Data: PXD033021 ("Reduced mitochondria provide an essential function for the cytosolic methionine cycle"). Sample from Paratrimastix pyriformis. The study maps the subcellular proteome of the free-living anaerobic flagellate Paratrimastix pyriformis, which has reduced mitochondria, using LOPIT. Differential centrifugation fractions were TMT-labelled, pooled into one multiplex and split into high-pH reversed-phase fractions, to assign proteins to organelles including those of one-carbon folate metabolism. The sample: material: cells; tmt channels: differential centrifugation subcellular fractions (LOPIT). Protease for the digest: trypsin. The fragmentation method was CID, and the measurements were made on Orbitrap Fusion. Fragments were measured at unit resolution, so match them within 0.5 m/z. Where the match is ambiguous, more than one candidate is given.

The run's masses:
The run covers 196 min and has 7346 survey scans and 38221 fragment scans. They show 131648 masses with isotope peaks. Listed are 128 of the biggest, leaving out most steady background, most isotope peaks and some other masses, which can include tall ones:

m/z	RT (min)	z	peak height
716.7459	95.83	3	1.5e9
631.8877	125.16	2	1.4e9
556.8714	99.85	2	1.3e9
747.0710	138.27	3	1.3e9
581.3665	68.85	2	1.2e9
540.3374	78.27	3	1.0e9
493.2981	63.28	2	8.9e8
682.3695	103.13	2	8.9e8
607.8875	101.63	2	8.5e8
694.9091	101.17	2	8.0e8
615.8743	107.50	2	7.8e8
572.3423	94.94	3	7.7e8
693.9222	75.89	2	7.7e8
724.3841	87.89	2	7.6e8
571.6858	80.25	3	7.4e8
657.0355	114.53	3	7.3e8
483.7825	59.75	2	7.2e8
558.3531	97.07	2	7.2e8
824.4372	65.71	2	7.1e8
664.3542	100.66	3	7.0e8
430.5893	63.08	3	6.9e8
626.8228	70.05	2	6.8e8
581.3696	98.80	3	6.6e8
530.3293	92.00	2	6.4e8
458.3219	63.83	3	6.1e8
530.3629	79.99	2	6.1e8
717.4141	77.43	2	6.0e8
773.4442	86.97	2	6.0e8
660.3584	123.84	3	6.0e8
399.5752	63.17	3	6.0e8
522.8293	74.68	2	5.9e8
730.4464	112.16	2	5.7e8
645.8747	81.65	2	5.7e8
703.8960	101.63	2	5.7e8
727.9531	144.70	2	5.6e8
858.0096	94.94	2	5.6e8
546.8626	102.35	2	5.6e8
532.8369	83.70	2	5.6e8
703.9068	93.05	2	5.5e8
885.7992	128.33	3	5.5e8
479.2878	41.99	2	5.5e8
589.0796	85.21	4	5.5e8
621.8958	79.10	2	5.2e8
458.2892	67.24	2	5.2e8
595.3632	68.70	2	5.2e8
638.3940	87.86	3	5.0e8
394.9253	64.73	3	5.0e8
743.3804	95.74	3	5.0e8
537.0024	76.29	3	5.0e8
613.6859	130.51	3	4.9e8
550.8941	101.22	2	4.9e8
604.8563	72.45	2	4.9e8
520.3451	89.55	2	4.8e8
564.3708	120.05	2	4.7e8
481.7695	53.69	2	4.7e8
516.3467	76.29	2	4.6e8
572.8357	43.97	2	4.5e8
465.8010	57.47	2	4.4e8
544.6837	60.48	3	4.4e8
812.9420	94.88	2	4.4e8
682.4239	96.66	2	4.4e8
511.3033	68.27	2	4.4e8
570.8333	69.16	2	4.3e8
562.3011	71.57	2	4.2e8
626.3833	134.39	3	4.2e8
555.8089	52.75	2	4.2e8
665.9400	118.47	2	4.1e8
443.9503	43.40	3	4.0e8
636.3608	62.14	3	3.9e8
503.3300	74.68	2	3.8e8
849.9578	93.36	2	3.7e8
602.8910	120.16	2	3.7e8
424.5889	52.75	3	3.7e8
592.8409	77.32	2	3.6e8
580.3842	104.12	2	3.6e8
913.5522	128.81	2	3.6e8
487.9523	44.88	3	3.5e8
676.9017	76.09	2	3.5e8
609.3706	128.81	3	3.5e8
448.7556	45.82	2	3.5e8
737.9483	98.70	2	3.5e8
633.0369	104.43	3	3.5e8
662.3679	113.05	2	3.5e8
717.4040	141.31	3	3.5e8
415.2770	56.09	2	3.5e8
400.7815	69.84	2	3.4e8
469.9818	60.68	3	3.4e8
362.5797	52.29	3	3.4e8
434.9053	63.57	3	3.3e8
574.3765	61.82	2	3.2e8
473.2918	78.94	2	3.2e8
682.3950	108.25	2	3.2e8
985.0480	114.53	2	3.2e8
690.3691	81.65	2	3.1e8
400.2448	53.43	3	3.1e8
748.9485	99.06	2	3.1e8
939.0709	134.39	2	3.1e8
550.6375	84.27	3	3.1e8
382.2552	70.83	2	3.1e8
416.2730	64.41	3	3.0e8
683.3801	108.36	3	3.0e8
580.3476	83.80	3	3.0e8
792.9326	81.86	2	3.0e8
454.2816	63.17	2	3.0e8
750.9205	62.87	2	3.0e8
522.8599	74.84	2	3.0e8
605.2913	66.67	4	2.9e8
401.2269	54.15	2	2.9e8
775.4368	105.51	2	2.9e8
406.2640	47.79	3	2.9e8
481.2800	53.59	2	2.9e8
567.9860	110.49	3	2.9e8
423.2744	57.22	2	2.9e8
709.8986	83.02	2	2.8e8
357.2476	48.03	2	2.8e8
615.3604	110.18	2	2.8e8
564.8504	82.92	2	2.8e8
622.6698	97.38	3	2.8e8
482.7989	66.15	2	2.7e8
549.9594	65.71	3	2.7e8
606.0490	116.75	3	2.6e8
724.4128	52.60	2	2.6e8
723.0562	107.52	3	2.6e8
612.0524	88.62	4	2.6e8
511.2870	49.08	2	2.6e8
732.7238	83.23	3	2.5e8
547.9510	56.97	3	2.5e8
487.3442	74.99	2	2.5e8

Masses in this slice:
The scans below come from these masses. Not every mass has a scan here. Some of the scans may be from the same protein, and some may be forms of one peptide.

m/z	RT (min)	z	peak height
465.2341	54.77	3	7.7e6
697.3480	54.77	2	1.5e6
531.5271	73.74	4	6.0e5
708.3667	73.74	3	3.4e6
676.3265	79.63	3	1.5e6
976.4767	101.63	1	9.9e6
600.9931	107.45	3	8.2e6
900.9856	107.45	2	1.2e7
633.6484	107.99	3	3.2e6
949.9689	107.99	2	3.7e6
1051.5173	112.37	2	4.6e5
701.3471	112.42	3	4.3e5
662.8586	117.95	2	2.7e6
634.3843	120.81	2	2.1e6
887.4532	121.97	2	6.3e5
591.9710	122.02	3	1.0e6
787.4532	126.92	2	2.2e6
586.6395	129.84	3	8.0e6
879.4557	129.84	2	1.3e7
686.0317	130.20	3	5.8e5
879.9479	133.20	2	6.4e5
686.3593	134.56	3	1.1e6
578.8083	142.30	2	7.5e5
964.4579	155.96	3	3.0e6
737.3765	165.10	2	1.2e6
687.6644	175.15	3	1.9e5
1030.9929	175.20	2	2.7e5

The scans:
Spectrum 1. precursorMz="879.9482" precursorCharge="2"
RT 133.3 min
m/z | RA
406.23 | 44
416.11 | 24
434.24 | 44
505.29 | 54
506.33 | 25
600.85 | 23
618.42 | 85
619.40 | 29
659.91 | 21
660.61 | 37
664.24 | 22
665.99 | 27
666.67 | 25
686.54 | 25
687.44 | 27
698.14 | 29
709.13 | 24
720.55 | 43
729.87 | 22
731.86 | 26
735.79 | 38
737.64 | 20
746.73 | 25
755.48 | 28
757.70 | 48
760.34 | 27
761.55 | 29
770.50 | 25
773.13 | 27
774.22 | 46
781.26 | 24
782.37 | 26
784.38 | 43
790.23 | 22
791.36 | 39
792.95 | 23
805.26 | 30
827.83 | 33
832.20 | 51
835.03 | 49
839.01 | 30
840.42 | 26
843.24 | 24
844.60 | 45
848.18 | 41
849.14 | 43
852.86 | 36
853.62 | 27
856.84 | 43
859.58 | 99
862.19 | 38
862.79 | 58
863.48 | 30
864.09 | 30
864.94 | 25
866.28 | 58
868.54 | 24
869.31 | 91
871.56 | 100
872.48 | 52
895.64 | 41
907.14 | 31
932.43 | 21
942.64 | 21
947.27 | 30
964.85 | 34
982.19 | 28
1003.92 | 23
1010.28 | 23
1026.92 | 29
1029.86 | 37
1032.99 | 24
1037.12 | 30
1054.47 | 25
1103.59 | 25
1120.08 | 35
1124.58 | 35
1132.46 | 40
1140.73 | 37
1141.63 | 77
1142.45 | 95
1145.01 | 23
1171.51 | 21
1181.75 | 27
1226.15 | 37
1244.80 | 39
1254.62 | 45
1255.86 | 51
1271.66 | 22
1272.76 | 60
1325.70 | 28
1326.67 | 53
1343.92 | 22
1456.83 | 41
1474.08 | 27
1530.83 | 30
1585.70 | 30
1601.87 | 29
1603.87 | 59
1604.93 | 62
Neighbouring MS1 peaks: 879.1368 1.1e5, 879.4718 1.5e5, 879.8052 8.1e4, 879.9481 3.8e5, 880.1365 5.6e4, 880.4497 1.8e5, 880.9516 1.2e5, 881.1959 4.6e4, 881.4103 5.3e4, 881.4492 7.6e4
Fragment assignments: no ion series assigned
Sequences that fit: unassigned

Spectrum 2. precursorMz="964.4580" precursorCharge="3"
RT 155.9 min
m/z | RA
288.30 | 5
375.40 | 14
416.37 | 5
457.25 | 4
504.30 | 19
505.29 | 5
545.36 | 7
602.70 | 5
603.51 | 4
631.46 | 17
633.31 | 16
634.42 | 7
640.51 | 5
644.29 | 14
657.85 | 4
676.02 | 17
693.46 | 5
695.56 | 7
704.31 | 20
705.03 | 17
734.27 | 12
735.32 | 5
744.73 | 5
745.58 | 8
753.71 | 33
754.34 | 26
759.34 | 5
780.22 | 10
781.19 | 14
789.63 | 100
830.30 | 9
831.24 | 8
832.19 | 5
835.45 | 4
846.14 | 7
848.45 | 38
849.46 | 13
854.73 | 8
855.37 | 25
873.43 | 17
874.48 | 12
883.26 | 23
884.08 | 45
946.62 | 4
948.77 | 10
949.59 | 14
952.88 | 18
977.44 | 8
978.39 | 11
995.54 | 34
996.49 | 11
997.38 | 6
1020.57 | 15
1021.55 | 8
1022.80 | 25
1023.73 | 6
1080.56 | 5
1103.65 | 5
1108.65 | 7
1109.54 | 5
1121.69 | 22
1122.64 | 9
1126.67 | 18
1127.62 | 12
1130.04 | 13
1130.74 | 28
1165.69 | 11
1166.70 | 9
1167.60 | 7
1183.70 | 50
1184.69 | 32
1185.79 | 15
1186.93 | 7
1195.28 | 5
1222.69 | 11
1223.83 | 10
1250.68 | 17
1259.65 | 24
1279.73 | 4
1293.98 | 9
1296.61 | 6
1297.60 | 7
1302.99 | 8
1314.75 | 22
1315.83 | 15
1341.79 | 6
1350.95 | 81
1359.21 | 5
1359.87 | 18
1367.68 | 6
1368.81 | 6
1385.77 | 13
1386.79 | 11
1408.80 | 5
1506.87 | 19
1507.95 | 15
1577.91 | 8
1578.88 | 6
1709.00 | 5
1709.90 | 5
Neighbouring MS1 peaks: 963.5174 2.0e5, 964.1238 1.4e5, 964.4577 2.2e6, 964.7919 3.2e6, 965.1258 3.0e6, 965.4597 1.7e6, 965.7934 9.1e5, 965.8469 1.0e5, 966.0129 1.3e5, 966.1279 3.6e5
Fragment assignments: 288.30 (y(2)); 375.40 (y(3)); 416.37 (b(1)); 504.30 (y(4)); 505.29 (y(4) isotope); 545.36 (b(2)); 633.31 (y(5)); 634.42 (y(5) isotope); 644.29 (b(3)); 657.85 (y(11)^2+); 693.46 (y(12)^2+); 753.71 (b(12)^2+); 759.34 (b(4)); 789.63 (b(13)^2+); 835.45 (y(16)^2+); 846.14 (b(14)-H2O^2+); 848.45 (y(7)); 849.46 (y(7) isotope); 873.43 (b(5)); 874.48 (b(5) isotope); 995.54 (y(8)); 996.49 (y(8) isotope); 1020.57 (b(6)); 1021.55 (b(6) isotope); 1022.80 (b(17)^2+); 1103.65 (b(7)-H2O); 1108.65 (y(9)-H2O); 1121.69 (b(7)); 1122.64 (b(7) isotope); 1126.67 (y(9)); 1127.62 (y(9) isotope); 1130.04 (b(19)^2+); 1183.70 (y(10)); 1184.69 (y(10) isotope); 1222.69 (b(8)); 1223.83 (b(8) isotope); 1279.73 (b(9)); 1293.98 (b(22)-H2O^2+); 1296.61 (y(11)-H2O); 1297.60 (y(11)-NH3); 1302.99 (b(22)^2+); 1314.75 (y(11)); 1315.83 (y(11) isotope); 1350.95 (b(10)); 1359.21 (b(23)^2+); 1385.77 (y(12)); 1386.79 (y(12) isotope); 1506.87 (b(12)); 1507.95 (b(12) isotope); 1577.91 (b(13)); 1578.88 (b(13) isotope); 1709.00 (b(14)); 1709.90 (b(14) isotope)
Sequences that fit:
* (tmt)-WEVN(deam)NFTTGAGVAMGMFNTEESIR: medium
* (tmt)-WEVNN(deam)FTTGAGVAMGMFNTEESIR: very low
Localization is not certain.

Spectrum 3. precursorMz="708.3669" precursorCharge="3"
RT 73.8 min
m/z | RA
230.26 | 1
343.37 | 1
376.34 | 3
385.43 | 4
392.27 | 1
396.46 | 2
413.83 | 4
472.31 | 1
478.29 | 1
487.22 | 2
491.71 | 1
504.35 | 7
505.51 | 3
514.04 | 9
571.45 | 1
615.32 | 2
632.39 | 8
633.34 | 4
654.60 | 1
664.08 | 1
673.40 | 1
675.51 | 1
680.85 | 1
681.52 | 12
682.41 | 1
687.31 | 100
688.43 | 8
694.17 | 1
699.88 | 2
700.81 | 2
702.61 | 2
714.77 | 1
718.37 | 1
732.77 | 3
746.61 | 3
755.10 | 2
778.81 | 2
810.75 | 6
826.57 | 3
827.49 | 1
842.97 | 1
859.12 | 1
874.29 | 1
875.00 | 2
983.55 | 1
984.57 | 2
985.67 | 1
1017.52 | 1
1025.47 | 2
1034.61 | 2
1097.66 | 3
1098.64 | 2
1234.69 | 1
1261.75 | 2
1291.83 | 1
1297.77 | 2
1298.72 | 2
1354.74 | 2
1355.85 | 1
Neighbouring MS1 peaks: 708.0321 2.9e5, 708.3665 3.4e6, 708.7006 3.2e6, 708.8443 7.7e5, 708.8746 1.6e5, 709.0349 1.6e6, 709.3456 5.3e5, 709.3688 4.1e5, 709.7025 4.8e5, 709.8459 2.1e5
Fragment assignments: 376.34 (y(1)); 385.43 (y(4)^2+); 413.83 (y(5)^2+); 504.35 (y(2)); 505.51 (y(2) isotope); 514.04 (y(7)^2+); 632.39 (y(3)); 633.34 (y(3) isotope); 746.61 (b(11)^2+); 810.75 (b(12)^2+); 1097.66 (b(7)); 1098.64 (b(7) isotope); 1354.74 (b(10)); 1355.85 (b(10) isotope)
Sequences that fit:
* (tmt)-LEM(ox)VYTDAEGHQQK(tmt): high

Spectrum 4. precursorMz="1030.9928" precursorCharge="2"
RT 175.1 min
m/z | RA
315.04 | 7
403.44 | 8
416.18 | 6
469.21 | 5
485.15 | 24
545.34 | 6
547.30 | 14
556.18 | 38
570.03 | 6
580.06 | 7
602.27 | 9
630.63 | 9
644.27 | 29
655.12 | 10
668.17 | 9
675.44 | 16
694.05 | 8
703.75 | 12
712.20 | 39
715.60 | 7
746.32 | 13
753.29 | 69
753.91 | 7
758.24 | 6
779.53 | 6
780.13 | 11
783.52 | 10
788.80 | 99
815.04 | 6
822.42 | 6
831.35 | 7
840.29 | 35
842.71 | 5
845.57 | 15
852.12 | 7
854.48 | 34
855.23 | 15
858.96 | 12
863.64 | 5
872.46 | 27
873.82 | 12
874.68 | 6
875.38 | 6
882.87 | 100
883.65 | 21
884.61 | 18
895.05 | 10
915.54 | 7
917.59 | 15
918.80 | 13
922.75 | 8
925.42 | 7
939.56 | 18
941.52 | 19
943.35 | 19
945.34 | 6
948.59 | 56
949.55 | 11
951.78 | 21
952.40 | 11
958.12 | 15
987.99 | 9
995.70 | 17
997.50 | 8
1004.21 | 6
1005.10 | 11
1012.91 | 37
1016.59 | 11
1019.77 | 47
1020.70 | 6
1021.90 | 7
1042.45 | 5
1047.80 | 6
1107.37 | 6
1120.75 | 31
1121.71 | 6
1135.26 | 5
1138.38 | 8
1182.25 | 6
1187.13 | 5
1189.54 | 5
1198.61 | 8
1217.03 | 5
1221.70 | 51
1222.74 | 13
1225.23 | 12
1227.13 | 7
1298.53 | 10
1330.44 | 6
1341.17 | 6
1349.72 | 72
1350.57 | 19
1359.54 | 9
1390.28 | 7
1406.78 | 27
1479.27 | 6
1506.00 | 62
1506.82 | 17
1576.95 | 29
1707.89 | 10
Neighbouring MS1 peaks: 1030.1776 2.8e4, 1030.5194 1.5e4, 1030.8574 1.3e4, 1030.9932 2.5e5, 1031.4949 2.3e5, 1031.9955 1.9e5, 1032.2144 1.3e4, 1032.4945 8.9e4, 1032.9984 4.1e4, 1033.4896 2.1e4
Fragment assignments: 416.18 (b(1)); 485.15 (y(4)); 545.34 (b(2)); 556.18 (y(5)); 644.27 (b(3)); 655.12 (y(6)); 712.20 (y(7)); 783.52 (y(8)); 822.42 (y(9)-H2O); 840.29 (y(9)); 854.48 (b(5)-H2O); 872.46 (b(5)); 941.52 (y(10)); 1019.77 (b(6)); 1020.70 (b(6) isotope); 1042.45 (y(11)); 1120.75 (b(7)); 1121.71 (b(7) isotope); 1189.54 (y(12)); 1221.70 (b(8)); 1222.74 (b(8) isotope); 1349.72 (b(10)); 1350.57 (b(10) isotope); 1406.78 (b(11)); 1506.00 (b(12)); 1506.82 (b(12) isotope); 1576.95 (b(13)); 1707.89 (b(14))
Sequences that fit:
* (tmt)-WEVNNFTTGAGVAMGMF: high

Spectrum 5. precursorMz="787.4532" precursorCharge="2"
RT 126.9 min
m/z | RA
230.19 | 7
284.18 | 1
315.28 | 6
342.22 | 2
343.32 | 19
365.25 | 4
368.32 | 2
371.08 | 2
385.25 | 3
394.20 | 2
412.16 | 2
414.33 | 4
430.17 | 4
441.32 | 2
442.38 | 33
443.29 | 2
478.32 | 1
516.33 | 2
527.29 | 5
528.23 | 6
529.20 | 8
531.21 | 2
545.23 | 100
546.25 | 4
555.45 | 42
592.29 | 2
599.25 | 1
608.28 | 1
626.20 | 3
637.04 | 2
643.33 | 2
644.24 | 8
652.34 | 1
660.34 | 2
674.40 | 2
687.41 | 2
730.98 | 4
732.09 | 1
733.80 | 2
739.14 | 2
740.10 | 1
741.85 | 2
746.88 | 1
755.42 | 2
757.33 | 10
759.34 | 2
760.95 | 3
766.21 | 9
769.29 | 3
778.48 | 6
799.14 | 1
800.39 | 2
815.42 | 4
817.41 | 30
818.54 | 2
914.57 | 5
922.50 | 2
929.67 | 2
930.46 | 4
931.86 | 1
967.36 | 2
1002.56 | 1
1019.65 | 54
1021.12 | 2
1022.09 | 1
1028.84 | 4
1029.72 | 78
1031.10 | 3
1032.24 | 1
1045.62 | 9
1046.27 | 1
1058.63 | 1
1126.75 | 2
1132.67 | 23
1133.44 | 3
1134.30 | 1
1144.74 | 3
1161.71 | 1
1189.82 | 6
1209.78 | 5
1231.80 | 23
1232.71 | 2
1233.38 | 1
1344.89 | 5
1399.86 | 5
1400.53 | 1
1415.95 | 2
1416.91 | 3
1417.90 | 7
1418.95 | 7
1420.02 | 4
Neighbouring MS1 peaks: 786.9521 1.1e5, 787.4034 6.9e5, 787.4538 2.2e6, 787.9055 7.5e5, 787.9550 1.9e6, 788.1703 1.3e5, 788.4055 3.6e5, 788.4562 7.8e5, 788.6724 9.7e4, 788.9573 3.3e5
Fragment assignments: 315.28 (a(1)); 343.32 (b(1)); 368.32 (y(3)-NH3); 385.25 (y(3)); 414.33 (a(2)); 442.38 (b(2)); 443.29 (b(2) isotope); 545.23 (y(4)); 546.25 (y(4) isotope); 555.45 (b(3)); 643.33 (y(5)-NH3); 660.34 (y(5)); 778.48 (precursor-H2O^2+); 815.42 (b(5)); 914.57 (b(6)); 1019.65 (y(8)); 1029.72 (b(7)); 1132.67 (y(9)); 1189.82 (b(8)); 1231.80 (y(10)); 1232.71 (y(10) isotope); 1399.86 (b(10))
Sequences that fit:
* (tmt)-LVLPYVDC(cam)PIR: high

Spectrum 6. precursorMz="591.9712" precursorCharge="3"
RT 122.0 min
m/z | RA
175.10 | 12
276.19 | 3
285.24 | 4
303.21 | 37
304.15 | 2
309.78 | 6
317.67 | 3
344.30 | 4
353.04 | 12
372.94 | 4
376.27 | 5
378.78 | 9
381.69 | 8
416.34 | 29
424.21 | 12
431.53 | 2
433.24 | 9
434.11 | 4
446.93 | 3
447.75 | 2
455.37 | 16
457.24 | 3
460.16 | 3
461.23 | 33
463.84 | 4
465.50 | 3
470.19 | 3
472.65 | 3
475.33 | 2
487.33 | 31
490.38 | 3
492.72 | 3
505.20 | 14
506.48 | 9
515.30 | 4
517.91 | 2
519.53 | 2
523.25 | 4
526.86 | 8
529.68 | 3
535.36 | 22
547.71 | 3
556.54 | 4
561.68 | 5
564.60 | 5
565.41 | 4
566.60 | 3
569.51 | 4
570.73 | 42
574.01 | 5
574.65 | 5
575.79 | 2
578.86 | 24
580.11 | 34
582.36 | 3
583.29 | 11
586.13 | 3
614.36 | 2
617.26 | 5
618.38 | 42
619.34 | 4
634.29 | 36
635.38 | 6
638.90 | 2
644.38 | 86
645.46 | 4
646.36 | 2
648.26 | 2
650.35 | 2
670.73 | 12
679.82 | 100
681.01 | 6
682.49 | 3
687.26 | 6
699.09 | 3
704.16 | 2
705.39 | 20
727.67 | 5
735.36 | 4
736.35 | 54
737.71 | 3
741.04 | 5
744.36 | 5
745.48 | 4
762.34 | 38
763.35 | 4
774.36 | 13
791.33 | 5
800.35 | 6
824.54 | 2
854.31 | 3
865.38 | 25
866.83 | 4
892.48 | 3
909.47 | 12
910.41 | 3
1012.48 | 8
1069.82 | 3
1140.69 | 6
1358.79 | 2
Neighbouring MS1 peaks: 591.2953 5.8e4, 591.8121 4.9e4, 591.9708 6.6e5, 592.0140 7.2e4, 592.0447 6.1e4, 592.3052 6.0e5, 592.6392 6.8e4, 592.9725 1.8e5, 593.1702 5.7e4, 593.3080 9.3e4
Fragment assignments: 175.10 (y(1)); 303.21 (y(2)); 317.67 (y(5)^2+); 381.69 (y(6)^2+); 416.34 (y(3)); 424.21 (b(6)-H2O^2+); 433.24 (b(6)^2+); 455.37 (y(7)^2+); 487.33 (y(4)); 505.20 (b(3)); 526.86 (y(8)-NH3^2+); 535.36 (y(8)^2+); 570.73 (b(8)^2+); 578.86 (y(9)^2+); 617.26 (y(5)-NH3); 618.38 (b(4)); 619.34 (b(4) isotope); 634.29 (y(5)); 644.38 (b(9)^2+); 670.73 (y(11)^2+ or b(10)-H2O^2+); 679.82 (b(10)^2+); 705.39 (b(5)); 736.35 (b(11)^2+); 762.34 (y(6)); 763.35 (y(6) isotope); 800.35 (b(12)^2+); 865.38 (b(6)); 909.47 (y(7)); 910.41 (y(7) isotope); 1012.48 (b(7)); 1140.69 (b(8))
Sequences that fit:
* (tmt)-GFALSC(cam)FQM(ox)ALQR: high

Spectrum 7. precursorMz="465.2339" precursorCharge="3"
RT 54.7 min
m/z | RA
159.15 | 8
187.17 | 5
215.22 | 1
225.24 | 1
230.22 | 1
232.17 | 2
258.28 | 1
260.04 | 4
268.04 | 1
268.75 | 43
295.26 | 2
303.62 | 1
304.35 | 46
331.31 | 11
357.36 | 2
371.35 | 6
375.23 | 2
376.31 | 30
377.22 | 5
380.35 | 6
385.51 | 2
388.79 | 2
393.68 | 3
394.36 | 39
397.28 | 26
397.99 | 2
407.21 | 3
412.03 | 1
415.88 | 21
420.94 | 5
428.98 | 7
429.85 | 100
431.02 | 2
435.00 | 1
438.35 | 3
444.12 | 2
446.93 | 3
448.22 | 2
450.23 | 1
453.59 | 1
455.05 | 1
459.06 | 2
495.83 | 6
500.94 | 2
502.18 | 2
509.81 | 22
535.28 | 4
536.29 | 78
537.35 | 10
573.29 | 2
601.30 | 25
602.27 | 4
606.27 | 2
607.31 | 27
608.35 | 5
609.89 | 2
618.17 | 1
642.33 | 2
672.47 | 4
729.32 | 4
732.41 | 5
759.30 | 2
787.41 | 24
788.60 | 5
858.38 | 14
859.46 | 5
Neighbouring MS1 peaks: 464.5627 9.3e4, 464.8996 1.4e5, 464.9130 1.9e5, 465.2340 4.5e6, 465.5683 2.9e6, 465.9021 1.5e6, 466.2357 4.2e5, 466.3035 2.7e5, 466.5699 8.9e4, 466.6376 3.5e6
Fragment assignments: 159.15 (W immonium); 268.75 (y(2)^2+); 304.35 (y(3)^2+); 376.31 (y(1)); 377.22 (y(1) isotope); 394.36 (b(7)^2+); 397.28 (y(4)^2+); 429.85 (b(8)^2+); 446.93 (y(5)^2+); 502.18 (b(5)); 509.81 (b(9)^2+); 536.29 (y(2)); 537.35 (y(2) isotope); 601.30 (b(6)); 602.27 (b(6) isotope); 607.31 (y(3)); 608.35 (y(3) isotope); 787.41 (b(7)); 788.60 (b(7) isotope); 858.38 (b(8)); 859.46 (b(8) isotope)
Sequences that fit:
* SHGGYVWAC(cam)K(tmt): high

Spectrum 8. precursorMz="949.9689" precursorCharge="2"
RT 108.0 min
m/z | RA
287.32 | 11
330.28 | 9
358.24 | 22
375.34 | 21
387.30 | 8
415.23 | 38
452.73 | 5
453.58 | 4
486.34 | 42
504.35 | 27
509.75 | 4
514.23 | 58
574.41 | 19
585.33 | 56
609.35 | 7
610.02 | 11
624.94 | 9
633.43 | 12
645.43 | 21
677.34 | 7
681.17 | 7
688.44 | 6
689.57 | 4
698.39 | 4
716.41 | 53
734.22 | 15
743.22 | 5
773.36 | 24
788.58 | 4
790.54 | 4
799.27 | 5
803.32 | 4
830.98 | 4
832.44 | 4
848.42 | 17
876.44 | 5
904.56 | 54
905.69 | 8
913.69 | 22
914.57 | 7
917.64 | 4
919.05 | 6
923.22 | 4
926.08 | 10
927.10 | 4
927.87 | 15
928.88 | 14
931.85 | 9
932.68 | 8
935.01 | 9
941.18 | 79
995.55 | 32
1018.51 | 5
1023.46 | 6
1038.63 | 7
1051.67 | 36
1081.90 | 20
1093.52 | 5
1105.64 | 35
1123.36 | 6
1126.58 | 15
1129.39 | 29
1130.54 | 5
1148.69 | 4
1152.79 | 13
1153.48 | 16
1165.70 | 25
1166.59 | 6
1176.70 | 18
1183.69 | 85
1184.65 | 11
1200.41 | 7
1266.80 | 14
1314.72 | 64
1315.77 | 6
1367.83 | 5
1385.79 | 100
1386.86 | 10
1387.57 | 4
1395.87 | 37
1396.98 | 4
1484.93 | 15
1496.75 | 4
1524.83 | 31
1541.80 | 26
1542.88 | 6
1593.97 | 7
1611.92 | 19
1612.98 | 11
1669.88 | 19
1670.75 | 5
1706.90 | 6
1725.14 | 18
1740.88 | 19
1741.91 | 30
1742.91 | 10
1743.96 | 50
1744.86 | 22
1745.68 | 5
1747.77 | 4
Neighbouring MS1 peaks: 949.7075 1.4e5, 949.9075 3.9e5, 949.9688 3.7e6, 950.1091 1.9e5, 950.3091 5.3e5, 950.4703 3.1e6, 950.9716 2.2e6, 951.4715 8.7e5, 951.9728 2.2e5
Fragment assignments: 287.32 (b(1)); 330.28 (a(2)); 358.24 (b(2)); 375.34 (y(3)); 387.30 (a(3)); 415.23 (b(3)); 486.34 (a(4) or y(4)-H2O); 504.35 (y(4)); 514.23 (b(4)); 585.33 (b(5)); 633.43 (y(5)); 688.44 (a(6)); 698.39 (b(6)-H2O); 716.41 (b(6)); 734.22 (y(6) or y(13)-H2O^2+); 743.22 (y(13)^2+); 773.36 (b(7)); 848.42 (y(7)); 904.56 (b(8)); 905.69 (b(8) isotope); 941.18 (precursor-H2O^2+); 995.55 (y(8)); 1051.67 (b(9)); 1126.58 (y(9)); 1148.69 (b(10)-NH3); 1165.70 (b(10)); 1183.69 (y(10)); 1184.65 (y(10) isotope); 1266.80 (b(11)); 1314.72 (y(11)); 1315.77 (y(11) isotope); 1385.79 (y(12)); 1386.86 (y(12) isotope); 1395.87 (b(12)); 1396.98 (b(12) isotope); 1484.93 (y(13)); 1496.75 (a(13)); 1524.83 (b(13)); 1541.80 (y(14)); 1542.88 (y(14) isotope); 1593.97 (b(14)-H2O); 1611.92 (b(14)); 1706.90 (b(15)-H2O); 1725.14 (b(15))
Sequences that fit:
* (tmt)-GAGVAMGMFNTEESIR: high

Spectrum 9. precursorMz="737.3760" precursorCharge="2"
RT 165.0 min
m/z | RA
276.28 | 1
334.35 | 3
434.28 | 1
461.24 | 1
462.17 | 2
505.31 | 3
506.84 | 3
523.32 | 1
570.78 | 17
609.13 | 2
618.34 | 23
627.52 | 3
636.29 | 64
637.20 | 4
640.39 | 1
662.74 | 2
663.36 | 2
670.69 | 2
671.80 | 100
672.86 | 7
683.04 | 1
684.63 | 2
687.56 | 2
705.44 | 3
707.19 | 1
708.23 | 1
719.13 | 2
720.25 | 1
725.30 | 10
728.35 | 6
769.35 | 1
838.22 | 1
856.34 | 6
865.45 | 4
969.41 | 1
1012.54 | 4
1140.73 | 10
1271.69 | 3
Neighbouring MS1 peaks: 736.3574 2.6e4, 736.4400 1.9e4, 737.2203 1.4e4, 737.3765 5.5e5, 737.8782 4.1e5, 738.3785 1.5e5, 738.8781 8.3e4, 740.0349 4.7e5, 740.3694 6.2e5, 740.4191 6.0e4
Compared with scan 6, this peptide measures about 300.15 Da lighter. The peaks in common include that scan's b(3), b(4), b(5), b(6), b(7) and b(8). Shifted by that mass: that scan's y(5) to 334.35 (y(3) here).
Fragment assignments: 334.35 (y(3)); 434.28 (b(2)); 505.31 (b(3)); 618.34 (b(4)); 705.44 (b(5)); 728.35 (precursor-H2O^2+); 856.34 (y(7)); 865.45 (b(6)); 1012.54 (b(7)); 1140.73 (b(8)); 1271.69 (b(9))
Sequences that fit:
* (tmt)-GFALSC(cam)FQMAL: high

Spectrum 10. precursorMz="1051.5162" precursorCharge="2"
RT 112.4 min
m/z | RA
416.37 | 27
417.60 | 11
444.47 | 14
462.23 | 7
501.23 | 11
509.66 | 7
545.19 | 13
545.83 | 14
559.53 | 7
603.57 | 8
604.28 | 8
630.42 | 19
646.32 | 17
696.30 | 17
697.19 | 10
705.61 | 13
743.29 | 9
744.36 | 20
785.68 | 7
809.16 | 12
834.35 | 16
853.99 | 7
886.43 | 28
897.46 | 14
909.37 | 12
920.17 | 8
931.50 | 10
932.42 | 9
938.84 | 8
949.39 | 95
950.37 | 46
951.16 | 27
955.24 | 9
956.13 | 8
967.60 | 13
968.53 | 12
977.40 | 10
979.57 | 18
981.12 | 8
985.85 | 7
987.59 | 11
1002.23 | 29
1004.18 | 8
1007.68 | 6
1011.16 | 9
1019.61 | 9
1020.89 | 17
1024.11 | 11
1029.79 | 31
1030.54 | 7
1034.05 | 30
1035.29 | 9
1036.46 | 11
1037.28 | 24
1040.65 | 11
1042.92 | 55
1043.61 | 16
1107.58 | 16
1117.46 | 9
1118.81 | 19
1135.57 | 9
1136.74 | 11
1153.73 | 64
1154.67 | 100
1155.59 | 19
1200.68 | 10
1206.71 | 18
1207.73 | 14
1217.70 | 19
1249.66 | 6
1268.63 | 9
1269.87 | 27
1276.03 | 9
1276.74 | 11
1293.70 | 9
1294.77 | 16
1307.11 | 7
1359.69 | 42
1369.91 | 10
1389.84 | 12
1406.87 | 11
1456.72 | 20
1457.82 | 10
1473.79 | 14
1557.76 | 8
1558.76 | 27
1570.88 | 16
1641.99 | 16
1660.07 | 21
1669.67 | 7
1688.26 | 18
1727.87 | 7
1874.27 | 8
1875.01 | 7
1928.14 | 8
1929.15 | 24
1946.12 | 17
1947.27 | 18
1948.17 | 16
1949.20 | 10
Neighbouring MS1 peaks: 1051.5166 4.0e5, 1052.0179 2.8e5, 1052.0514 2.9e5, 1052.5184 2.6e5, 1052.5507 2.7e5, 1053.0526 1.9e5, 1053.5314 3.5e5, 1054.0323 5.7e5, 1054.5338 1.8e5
Fragment assignments: 416.37 (b(2)); 462.23 (y(3)); 646.32 (b(4)); 931.50 (b(7)-H2O); 949.39 (b(7)); 950.37 (b(7) isotope); 967.60 (y(8)); 1019.61 (b(8)-NH3); 1036.46 (b(8)); 1042.92 (precursor-H2O^2+); 1135.57 (b(9)); 1153.73 (y(10)); 1206.71 (b(10)); 1207.73 (b(10) isotope); 1268.63 (y(11)); 1276.74 (b(11)-NH3); 1293.70 (b(11)); 1369.91 (y(12)); 1389.84 (b(12)-NH3); 1406.87 (b(12)); 1456.72 (y(13)); 1457.82 (y(13) isotope); 1557.76 (y(14)); 1928.14 (b(16))
Sequences that fit:
* (tmt)-GEETSTN(deam)SVASIYAWTR: high

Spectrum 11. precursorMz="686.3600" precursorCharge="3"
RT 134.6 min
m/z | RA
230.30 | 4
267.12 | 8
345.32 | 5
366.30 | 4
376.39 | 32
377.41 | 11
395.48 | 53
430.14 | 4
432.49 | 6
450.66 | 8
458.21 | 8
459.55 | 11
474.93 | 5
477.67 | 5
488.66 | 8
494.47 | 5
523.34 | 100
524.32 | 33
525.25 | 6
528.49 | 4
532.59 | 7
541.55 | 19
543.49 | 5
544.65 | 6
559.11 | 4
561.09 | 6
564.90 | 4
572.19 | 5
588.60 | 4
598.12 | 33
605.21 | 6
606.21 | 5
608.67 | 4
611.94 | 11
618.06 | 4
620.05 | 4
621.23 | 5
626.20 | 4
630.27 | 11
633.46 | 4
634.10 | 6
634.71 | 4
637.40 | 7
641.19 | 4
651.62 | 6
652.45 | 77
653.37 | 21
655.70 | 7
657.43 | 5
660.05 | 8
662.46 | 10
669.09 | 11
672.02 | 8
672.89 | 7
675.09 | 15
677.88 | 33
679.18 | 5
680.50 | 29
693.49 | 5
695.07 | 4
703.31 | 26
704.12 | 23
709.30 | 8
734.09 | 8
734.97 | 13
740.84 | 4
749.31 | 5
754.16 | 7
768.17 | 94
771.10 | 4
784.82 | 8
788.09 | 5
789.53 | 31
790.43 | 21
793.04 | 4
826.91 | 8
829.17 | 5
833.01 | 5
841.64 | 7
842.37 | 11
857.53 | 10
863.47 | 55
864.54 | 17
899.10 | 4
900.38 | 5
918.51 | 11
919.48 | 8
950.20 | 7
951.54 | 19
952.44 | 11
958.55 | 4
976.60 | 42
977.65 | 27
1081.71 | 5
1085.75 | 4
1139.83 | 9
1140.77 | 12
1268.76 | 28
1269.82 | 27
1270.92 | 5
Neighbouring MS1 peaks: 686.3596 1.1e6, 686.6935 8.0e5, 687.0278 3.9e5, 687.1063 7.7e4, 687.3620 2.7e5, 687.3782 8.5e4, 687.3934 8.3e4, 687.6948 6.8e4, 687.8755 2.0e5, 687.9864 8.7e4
Fragment assignments: 345.32 (b(1)); 376.39 (y(1)); 377.41 (y(1) isotope); 395.48 (y(4)^2+); 488.66 (b(6)^2+); 523.34 (y(2)); 524.32 (y(2) isotope); 541.55 (y(6)^2+); 598.12 (y(7)^2+); 652.45 (y(3)); 653.37 (y(3) isotope); 662.46 (y(8)^2+); 680.50 (precursor-H2O^3+); 703.31 (b(9)^2+); 768.17 (b(10)^2+); 789.53 (y(4)); 841.64 (b(11)^2+); 863.47 (b(5)); 864.54 (b(5) isotope); 918.51 (y(5)); 919.48 (y(5) isotope); 958.55 (b(6)-H2O); 976.60 (b(6)); 977.65 (b(6) isotope); 1081.71 (y(6)); 1268.76 (b(8)); 1269.82 (b(8) isotope)
Sequences that fit:
* (tmt)-DIFQ(deam)EIYEHEFK(tmt): fairly high

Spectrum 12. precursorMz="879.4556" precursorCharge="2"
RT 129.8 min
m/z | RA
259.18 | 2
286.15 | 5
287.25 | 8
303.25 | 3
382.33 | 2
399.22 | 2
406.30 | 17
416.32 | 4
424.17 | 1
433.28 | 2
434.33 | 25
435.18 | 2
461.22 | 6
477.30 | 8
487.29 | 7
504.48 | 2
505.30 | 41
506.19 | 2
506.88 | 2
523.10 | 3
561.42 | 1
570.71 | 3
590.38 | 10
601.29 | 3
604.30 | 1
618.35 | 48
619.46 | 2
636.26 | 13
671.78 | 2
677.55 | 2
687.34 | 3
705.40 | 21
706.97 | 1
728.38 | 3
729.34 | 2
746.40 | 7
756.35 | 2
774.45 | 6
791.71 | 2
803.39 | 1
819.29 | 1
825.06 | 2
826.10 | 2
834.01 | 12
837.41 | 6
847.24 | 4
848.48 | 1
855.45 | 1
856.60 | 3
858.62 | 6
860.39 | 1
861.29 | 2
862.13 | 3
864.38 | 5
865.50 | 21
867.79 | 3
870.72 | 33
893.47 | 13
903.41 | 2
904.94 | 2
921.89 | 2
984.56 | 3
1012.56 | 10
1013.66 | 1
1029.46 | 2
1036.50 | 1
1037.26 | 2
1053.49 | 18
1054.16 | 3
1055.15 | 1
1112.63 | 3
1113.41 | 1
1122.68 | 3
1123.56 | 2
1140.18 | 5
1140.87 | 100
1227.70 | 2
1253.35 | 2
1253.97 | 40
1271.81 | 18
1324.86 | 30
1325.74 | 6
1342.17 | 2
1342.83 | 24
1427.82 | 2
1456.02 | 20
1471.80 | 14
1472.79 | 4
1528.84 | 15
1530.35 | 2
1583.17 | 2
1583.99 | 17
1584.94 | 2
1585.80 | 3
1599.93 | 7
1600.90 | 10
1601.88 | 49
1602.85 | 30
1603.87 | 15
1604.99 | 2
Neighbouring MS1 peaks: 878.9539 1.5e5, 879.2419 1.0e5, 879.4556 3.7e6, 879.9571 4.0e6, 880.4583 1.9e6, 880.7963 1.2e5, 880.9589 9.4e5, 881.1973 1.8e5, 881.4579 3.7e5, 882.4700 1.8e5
Compared with scan 6, this peptide measures about 16.00 Da lighter. Shared peaks include that scan's b(3), b(5), b(6), b(7) and y(2). Moved by the same mass: that scan's y(6) to 746.40, y(7) to 893.47.
Fragment assignments: 286.15 (y(2)-NH3); 287.25 (b(1)); 303.25 (y(2)); 399.22 (y(3)-NH3); 406.30 (a(2)); 434.33 (b(2)); 435.18 (b(2) isotope); 477.30 (a(3)); 505.30 (b(3)); 506.19 (b(3) isotope); 590.38 (a(4)); 618.35 (y(5) or b(4)); 687.34 (b(5)-H2O); 705.40 (b(5)); 746.40 (y(6)); 865.50 (b(6)); 870.72 (precursor-H2O^2+); 893.47 (y(7)); 984.56 (a(7)); 1012.56 (b(7)); 1013.66 (b(7) isotope); 1053.49 (y(8)); 1112.63 (a(8)); 1140.87 (y(9) or b(8)); 1253.97 (y(10)); 1271.81 (b(9)); 1324.86 (y(11)); 1342.83 (b(10)); 1456.02 (b(11)); 1471.80 (y(12)); 1472.79 (y(12) isotope); 1583.99 (b(12)); 1584.94 (b(12) isotope)
Sequences that fit:
* (tmt)-GFALSC(cam)FQMALQR: high

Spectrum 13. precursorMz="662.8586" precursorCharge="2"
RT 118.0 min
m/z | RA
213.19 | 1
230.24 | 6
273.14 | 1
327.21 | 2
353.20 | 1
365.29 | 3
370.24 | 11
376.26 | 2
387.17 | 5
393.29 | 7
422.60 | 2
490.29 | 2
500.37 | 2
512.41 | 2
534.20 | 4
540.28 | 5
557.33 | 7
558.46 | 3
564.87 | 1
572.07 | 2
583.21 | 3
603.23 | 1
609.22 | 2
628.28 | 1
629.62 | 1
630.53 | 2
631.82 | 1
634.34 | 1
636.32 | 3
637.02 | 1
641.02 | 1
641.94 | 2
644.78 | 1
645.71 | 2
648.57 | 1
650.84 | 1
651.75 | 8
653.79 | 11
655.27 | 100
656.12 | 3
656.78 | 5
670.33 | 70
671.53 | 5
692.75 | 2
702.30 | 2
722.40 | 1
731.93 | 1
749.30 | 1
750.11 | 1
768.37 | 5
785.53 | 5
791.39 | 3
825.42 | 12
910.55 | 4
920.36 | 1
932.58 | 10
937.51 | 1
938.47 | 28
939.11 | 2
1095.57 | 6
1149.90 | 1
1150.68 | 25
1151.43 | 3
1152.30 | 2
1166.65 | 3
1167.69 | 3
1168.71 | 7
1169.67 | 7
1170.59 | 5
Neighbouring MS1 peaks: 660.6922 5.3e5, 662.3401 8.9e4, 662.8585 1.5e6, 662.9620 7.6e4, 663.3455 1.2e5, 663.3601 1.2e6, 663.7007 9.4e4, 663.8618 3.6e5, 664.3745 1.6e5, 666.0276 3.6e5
Fragment assignments: 365.29 (a(1)); 370.24 (y(3)-NH3); 387.17 (y(3)); 500.37 (y(4)); 557.33 (y(5)); 558.46 (y(5) isotope); 653.79 (precursor-H2O^2+); 655.27 (b(3)); 656.12 (b(3) isotope); 670.33 (y(6)); 671.53 (y(6) isotope); 785.53 (y(7)); 825.42 (b(5)); 910.55 (a(6)); 932.58 (y(8)); 938.47 (b(6)); 1150.68 (b(8))
Sequences that fit:
* (tmt)-YFDLGLPN(deam)R: high

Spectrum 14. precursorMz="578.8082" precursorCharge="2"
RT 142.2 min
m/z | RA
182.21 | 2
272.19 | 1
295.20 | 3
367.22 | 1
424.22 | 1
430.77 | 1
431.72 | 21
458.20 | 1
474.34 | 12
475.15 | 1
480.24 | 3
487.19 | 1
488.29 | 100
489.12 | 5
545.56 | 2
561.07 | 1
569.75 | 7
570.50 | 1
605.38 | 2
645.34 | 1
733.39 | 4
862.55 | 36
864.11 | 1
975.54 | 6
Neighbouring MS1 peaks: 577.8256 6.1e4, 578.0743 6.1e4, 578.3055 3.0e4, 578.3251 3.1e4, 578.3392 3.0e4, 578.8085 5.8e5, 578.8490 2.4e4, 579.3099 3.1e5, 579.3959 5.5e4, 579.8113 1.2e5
Fragment assignments: 182.21 (y(1)); 295.20 (y(2)); 424.22 (y(3)); 569.75 (precursor-H2O^2+); 605.38 (b(3)); 733.39 (b(4)); 862.55 (b(5)); 975.54 (b(6))
Sequences that fit:
* (tmt)-DIFQEIY: high

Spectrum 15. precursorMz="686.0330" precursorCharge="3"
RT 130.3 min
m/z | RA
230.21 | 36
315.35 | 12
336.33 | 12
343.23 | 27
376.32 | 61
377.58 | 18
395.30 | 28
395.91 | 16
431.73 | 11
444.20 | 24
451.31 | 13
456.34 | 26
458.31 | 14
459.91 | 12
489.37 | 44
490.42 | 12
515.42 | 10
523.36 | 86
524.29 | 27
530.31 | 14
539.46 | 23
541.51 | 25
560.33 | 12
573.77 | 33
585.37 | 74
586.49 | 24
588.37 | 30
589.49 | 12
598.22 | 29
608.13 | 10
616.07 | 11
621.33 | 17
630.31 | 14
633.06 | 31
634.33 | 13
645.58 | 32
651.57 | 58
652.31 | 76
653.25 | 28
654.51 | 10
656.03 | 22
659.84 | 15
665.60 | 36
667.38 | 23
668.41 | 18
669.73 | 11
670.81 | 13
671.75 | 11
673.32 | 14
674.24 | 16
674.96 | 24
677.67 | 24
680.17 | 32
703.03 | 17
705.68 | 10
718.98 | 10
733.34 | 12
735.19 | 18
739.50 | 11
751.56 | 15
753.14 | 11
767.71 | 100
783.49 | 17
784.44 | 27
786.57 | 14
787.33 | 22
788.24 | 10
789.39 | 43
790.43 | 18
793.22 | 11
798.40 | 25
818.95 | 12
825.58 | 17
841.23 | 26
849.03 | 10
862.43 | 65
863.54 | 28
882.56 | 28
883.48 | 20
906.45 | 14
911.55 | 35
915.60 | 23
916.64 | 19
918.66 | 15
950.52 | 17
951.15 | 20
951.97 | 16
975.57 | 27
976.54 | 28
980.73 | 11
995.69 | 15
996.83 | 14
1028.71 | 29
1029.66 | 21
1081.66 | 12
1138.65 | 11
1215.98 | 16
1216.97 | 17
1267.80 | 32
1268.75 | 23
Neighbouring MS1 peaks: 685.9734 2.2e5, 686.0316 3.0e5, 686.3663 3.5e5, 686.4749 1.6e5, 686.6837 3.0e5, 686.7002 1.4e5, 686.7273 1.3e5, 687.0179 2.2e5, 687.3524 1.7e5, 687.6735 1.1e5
Against scan 11, this peptide measures about 0.98 Da lighter. Shared peaks include that scan's b(11)^2+, y(1), y(2), y(3), y(4), y(5), y(6) and y(6)^2+.
Fragment assignments: 376.32 (y(1)); 458.31 (b(2)); 523.36 (y(2)); 524.29 (y(2) isotope); 541.51 (y(6)^2+); 634.33 (b(8)^2+ or y(3)-H2O); 652.31 (y(3)); 653.25 (y(3) isotope); 680.17 (precursor-H2O^3+); 703.03 (b(9)^2+); 733.34 (b(4)); 767.71 (b(10)^2+); 789.39 (y(4)); 790.43 (y(4) isotope); 841.23 (b(11)^2+); 862.43 (b(5)); 863.54 (b(5) isotope); 918.66 (y(5)); 975.57 (b(6)); 1081.66 (y(6)); 1138.65 (b(7)); 1267.80 (b(8)); 1268.75 (b(8) isotope)
Sequences that fit:
* (tmt)-DIFQEIYEHEFK(tmt): high

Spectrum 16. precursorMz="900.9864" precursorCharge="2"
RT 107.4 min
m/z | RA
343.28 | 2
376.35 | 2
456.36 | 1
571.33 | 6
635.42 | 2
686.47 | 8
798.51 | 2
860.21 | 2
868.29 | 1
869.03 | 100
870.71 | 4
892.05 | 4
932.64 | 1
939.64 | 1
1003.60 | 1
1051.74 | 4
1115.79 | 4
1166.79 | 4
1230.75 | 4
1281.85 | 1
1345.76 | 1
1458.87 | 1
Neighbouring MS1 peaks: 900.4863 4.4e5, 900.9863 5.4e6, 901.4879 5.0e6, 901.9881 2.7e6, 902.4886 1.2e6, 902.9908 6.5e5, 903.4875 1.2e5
Fragment assignments: 343.28 (b(1)); 376.35 (y(1)); 571.33 (b(3)); 635.42 (y(3)); 686.47 (b(4)); 798.51 (y(4)); 892.05 (precursor-H2O^2+); 932.64 (b(6)); 1003.60 (b(7)); 1115.79 (y(7)); 1166.79 (b(8)); 1230.75 (y(8))
Sequences that fit:
* (tmt)-LIDDM(ox)VAYC(cam)VK(tmt): high

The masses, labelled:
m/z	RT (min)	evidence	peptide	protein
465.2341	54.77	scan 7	SHGGYVWAC(cam)K(tmt)	Isocitrate dehydrogenase [NADP] (A0ABQ8USP9)
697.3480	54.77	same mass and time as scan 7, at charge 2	SHGGYVWAC(cam)K(tmt)	Isocitrate dehydrogenase [NADP] (A0ABQ8USP9)
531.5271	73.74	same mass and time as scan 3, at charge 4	(tmt)-LEM(ox)VYTDAEGHQQK(tmt)	Isocitrate dehydrogenase [NADP] (A0ABQ8USP9)
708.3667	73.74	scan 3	(tmt)-LEM(ox)VYTDAEGHQQK(tmt)	Isocitrate dehydrogenase [NADP] (A0ABQ8USP9)
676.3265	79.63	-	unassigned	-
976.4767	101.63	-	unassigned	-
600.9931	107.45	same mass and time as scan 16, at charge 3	(tmt)-LIDDM(ox)VAYC(cam)VK(tmt)	Isocitrate dehydrogenase [NADP] (A0ABQ8USP9)
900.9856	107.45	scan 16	(tmt)-LIDDM(ox)VAYC(cam)VK(tmt)	Isocitrate dehydrogenase [NADP] (A0ABQ8USP9)
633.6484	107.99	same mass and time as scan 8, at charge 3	(tmt)-GAGVAMGMFNTEESIR	Isocitrate dehydrogenase [NADP] (A0ABQ8USP9)
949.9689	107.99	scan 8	(tmt)-GAGVAMGMFNTEESIR	Isocitrate dehydrogenase [NADP] (A0ABQ8USP9)
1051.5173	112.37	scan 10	(tmt)-GEETSTN(deam)SVASIYAWTR	Isocitrate dehydrogenase [NADP] (A0ABQ8USP9)
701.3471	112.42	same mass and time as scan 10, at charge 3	(tmt)-GEETSTN(deam)SVASIYAWTR	Isocitrate dehydrogenase [NADP] (A0ABQ8USP9)
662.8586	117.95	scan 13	(tmt)-YFDLGLPN(deam)R	Isocitrate dehydrogenase [NADP] (A0ABQ8USP9)
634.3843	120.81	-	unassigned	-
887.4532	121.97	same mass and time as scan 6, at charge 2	(tmt)-GFALSC(cam)FQM(ox)ALQR	Isocitrate dehydrogenase [NADP] (A0ABQ8USP9)
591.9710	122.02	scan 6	(tmt)-GFALSC(cam)FQM(ox)ALQR	Isocitrate dehydrogenase [NADP] (A0ABQ8USP9)
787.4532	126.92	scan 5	(tmt)-LVLPYVDC(cam)PIR	Isocitrate dehydrogenase [NADP] (A0ABQ8USP9)
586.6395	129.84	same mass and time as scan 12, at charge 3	(tmt)-GFALSC(cam)FQMALQR	Isocitrate dehydrogenase [NADP] (A0ABQ8USP9)
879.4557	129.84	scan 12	(tmt)-GFALSC(cam)FQMALQR	Isocitrate dehydrogenase [NADP] (A0ABQ8USP9)
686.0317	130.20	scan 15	(tmt)-DIFQEIYEHEFK(tmt)	Isocitrate dehydrogenase [NADP] (A0ABQ8USP9)
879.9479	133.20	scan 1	unassigned	-
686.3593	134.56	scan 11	(tmt)-DIFQ(deam)EIYEHEFK(tmt)	Isocitrate dehydrogenase [NADP] (A0ABQ8USP9)
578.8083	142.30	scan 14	(tmt)-DIFQEIY	Isocitrate dehydrogenase [NADP] (A0ABQ8USP9)
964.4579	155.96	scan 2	(tmt)-WEVN(deam)NFTTGAGVAMGMFNTEESIR (site uncertain)	Isocitrate dehydrogenase [NADP] (A0ABQ8USP9)
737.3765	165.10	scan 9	(tmt)-GFALSC(cam)FQMAL	Isocitrate dehydrogenase [NADP] (A0ABQ8USP9)
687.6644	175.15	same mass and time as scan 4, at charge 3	(tmt)-WEVNNFTTGAGVAMGMF	Isocitrate dehydrogenase [NADP] (A0ABQ8USP9)
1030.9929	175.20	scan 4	(tmt)-WEVNNFTTGAGVAMGMF	Isocitrate dehydrogenase [NADP] (A0ABQ8USP9)

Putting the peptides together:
- Scans 2, 3, 4, 5, 6, 7, 8, 9, 10, 11, 12, 13, 14, 15 and 16: 13 peptides of Isocitrate dehydrogenase [NADP] (PAPYR_1538, A0ABQ8USP9). These scans cover residues 32-51, 154-204, 226-237, 251-271 and 323-339 of its 415 residues.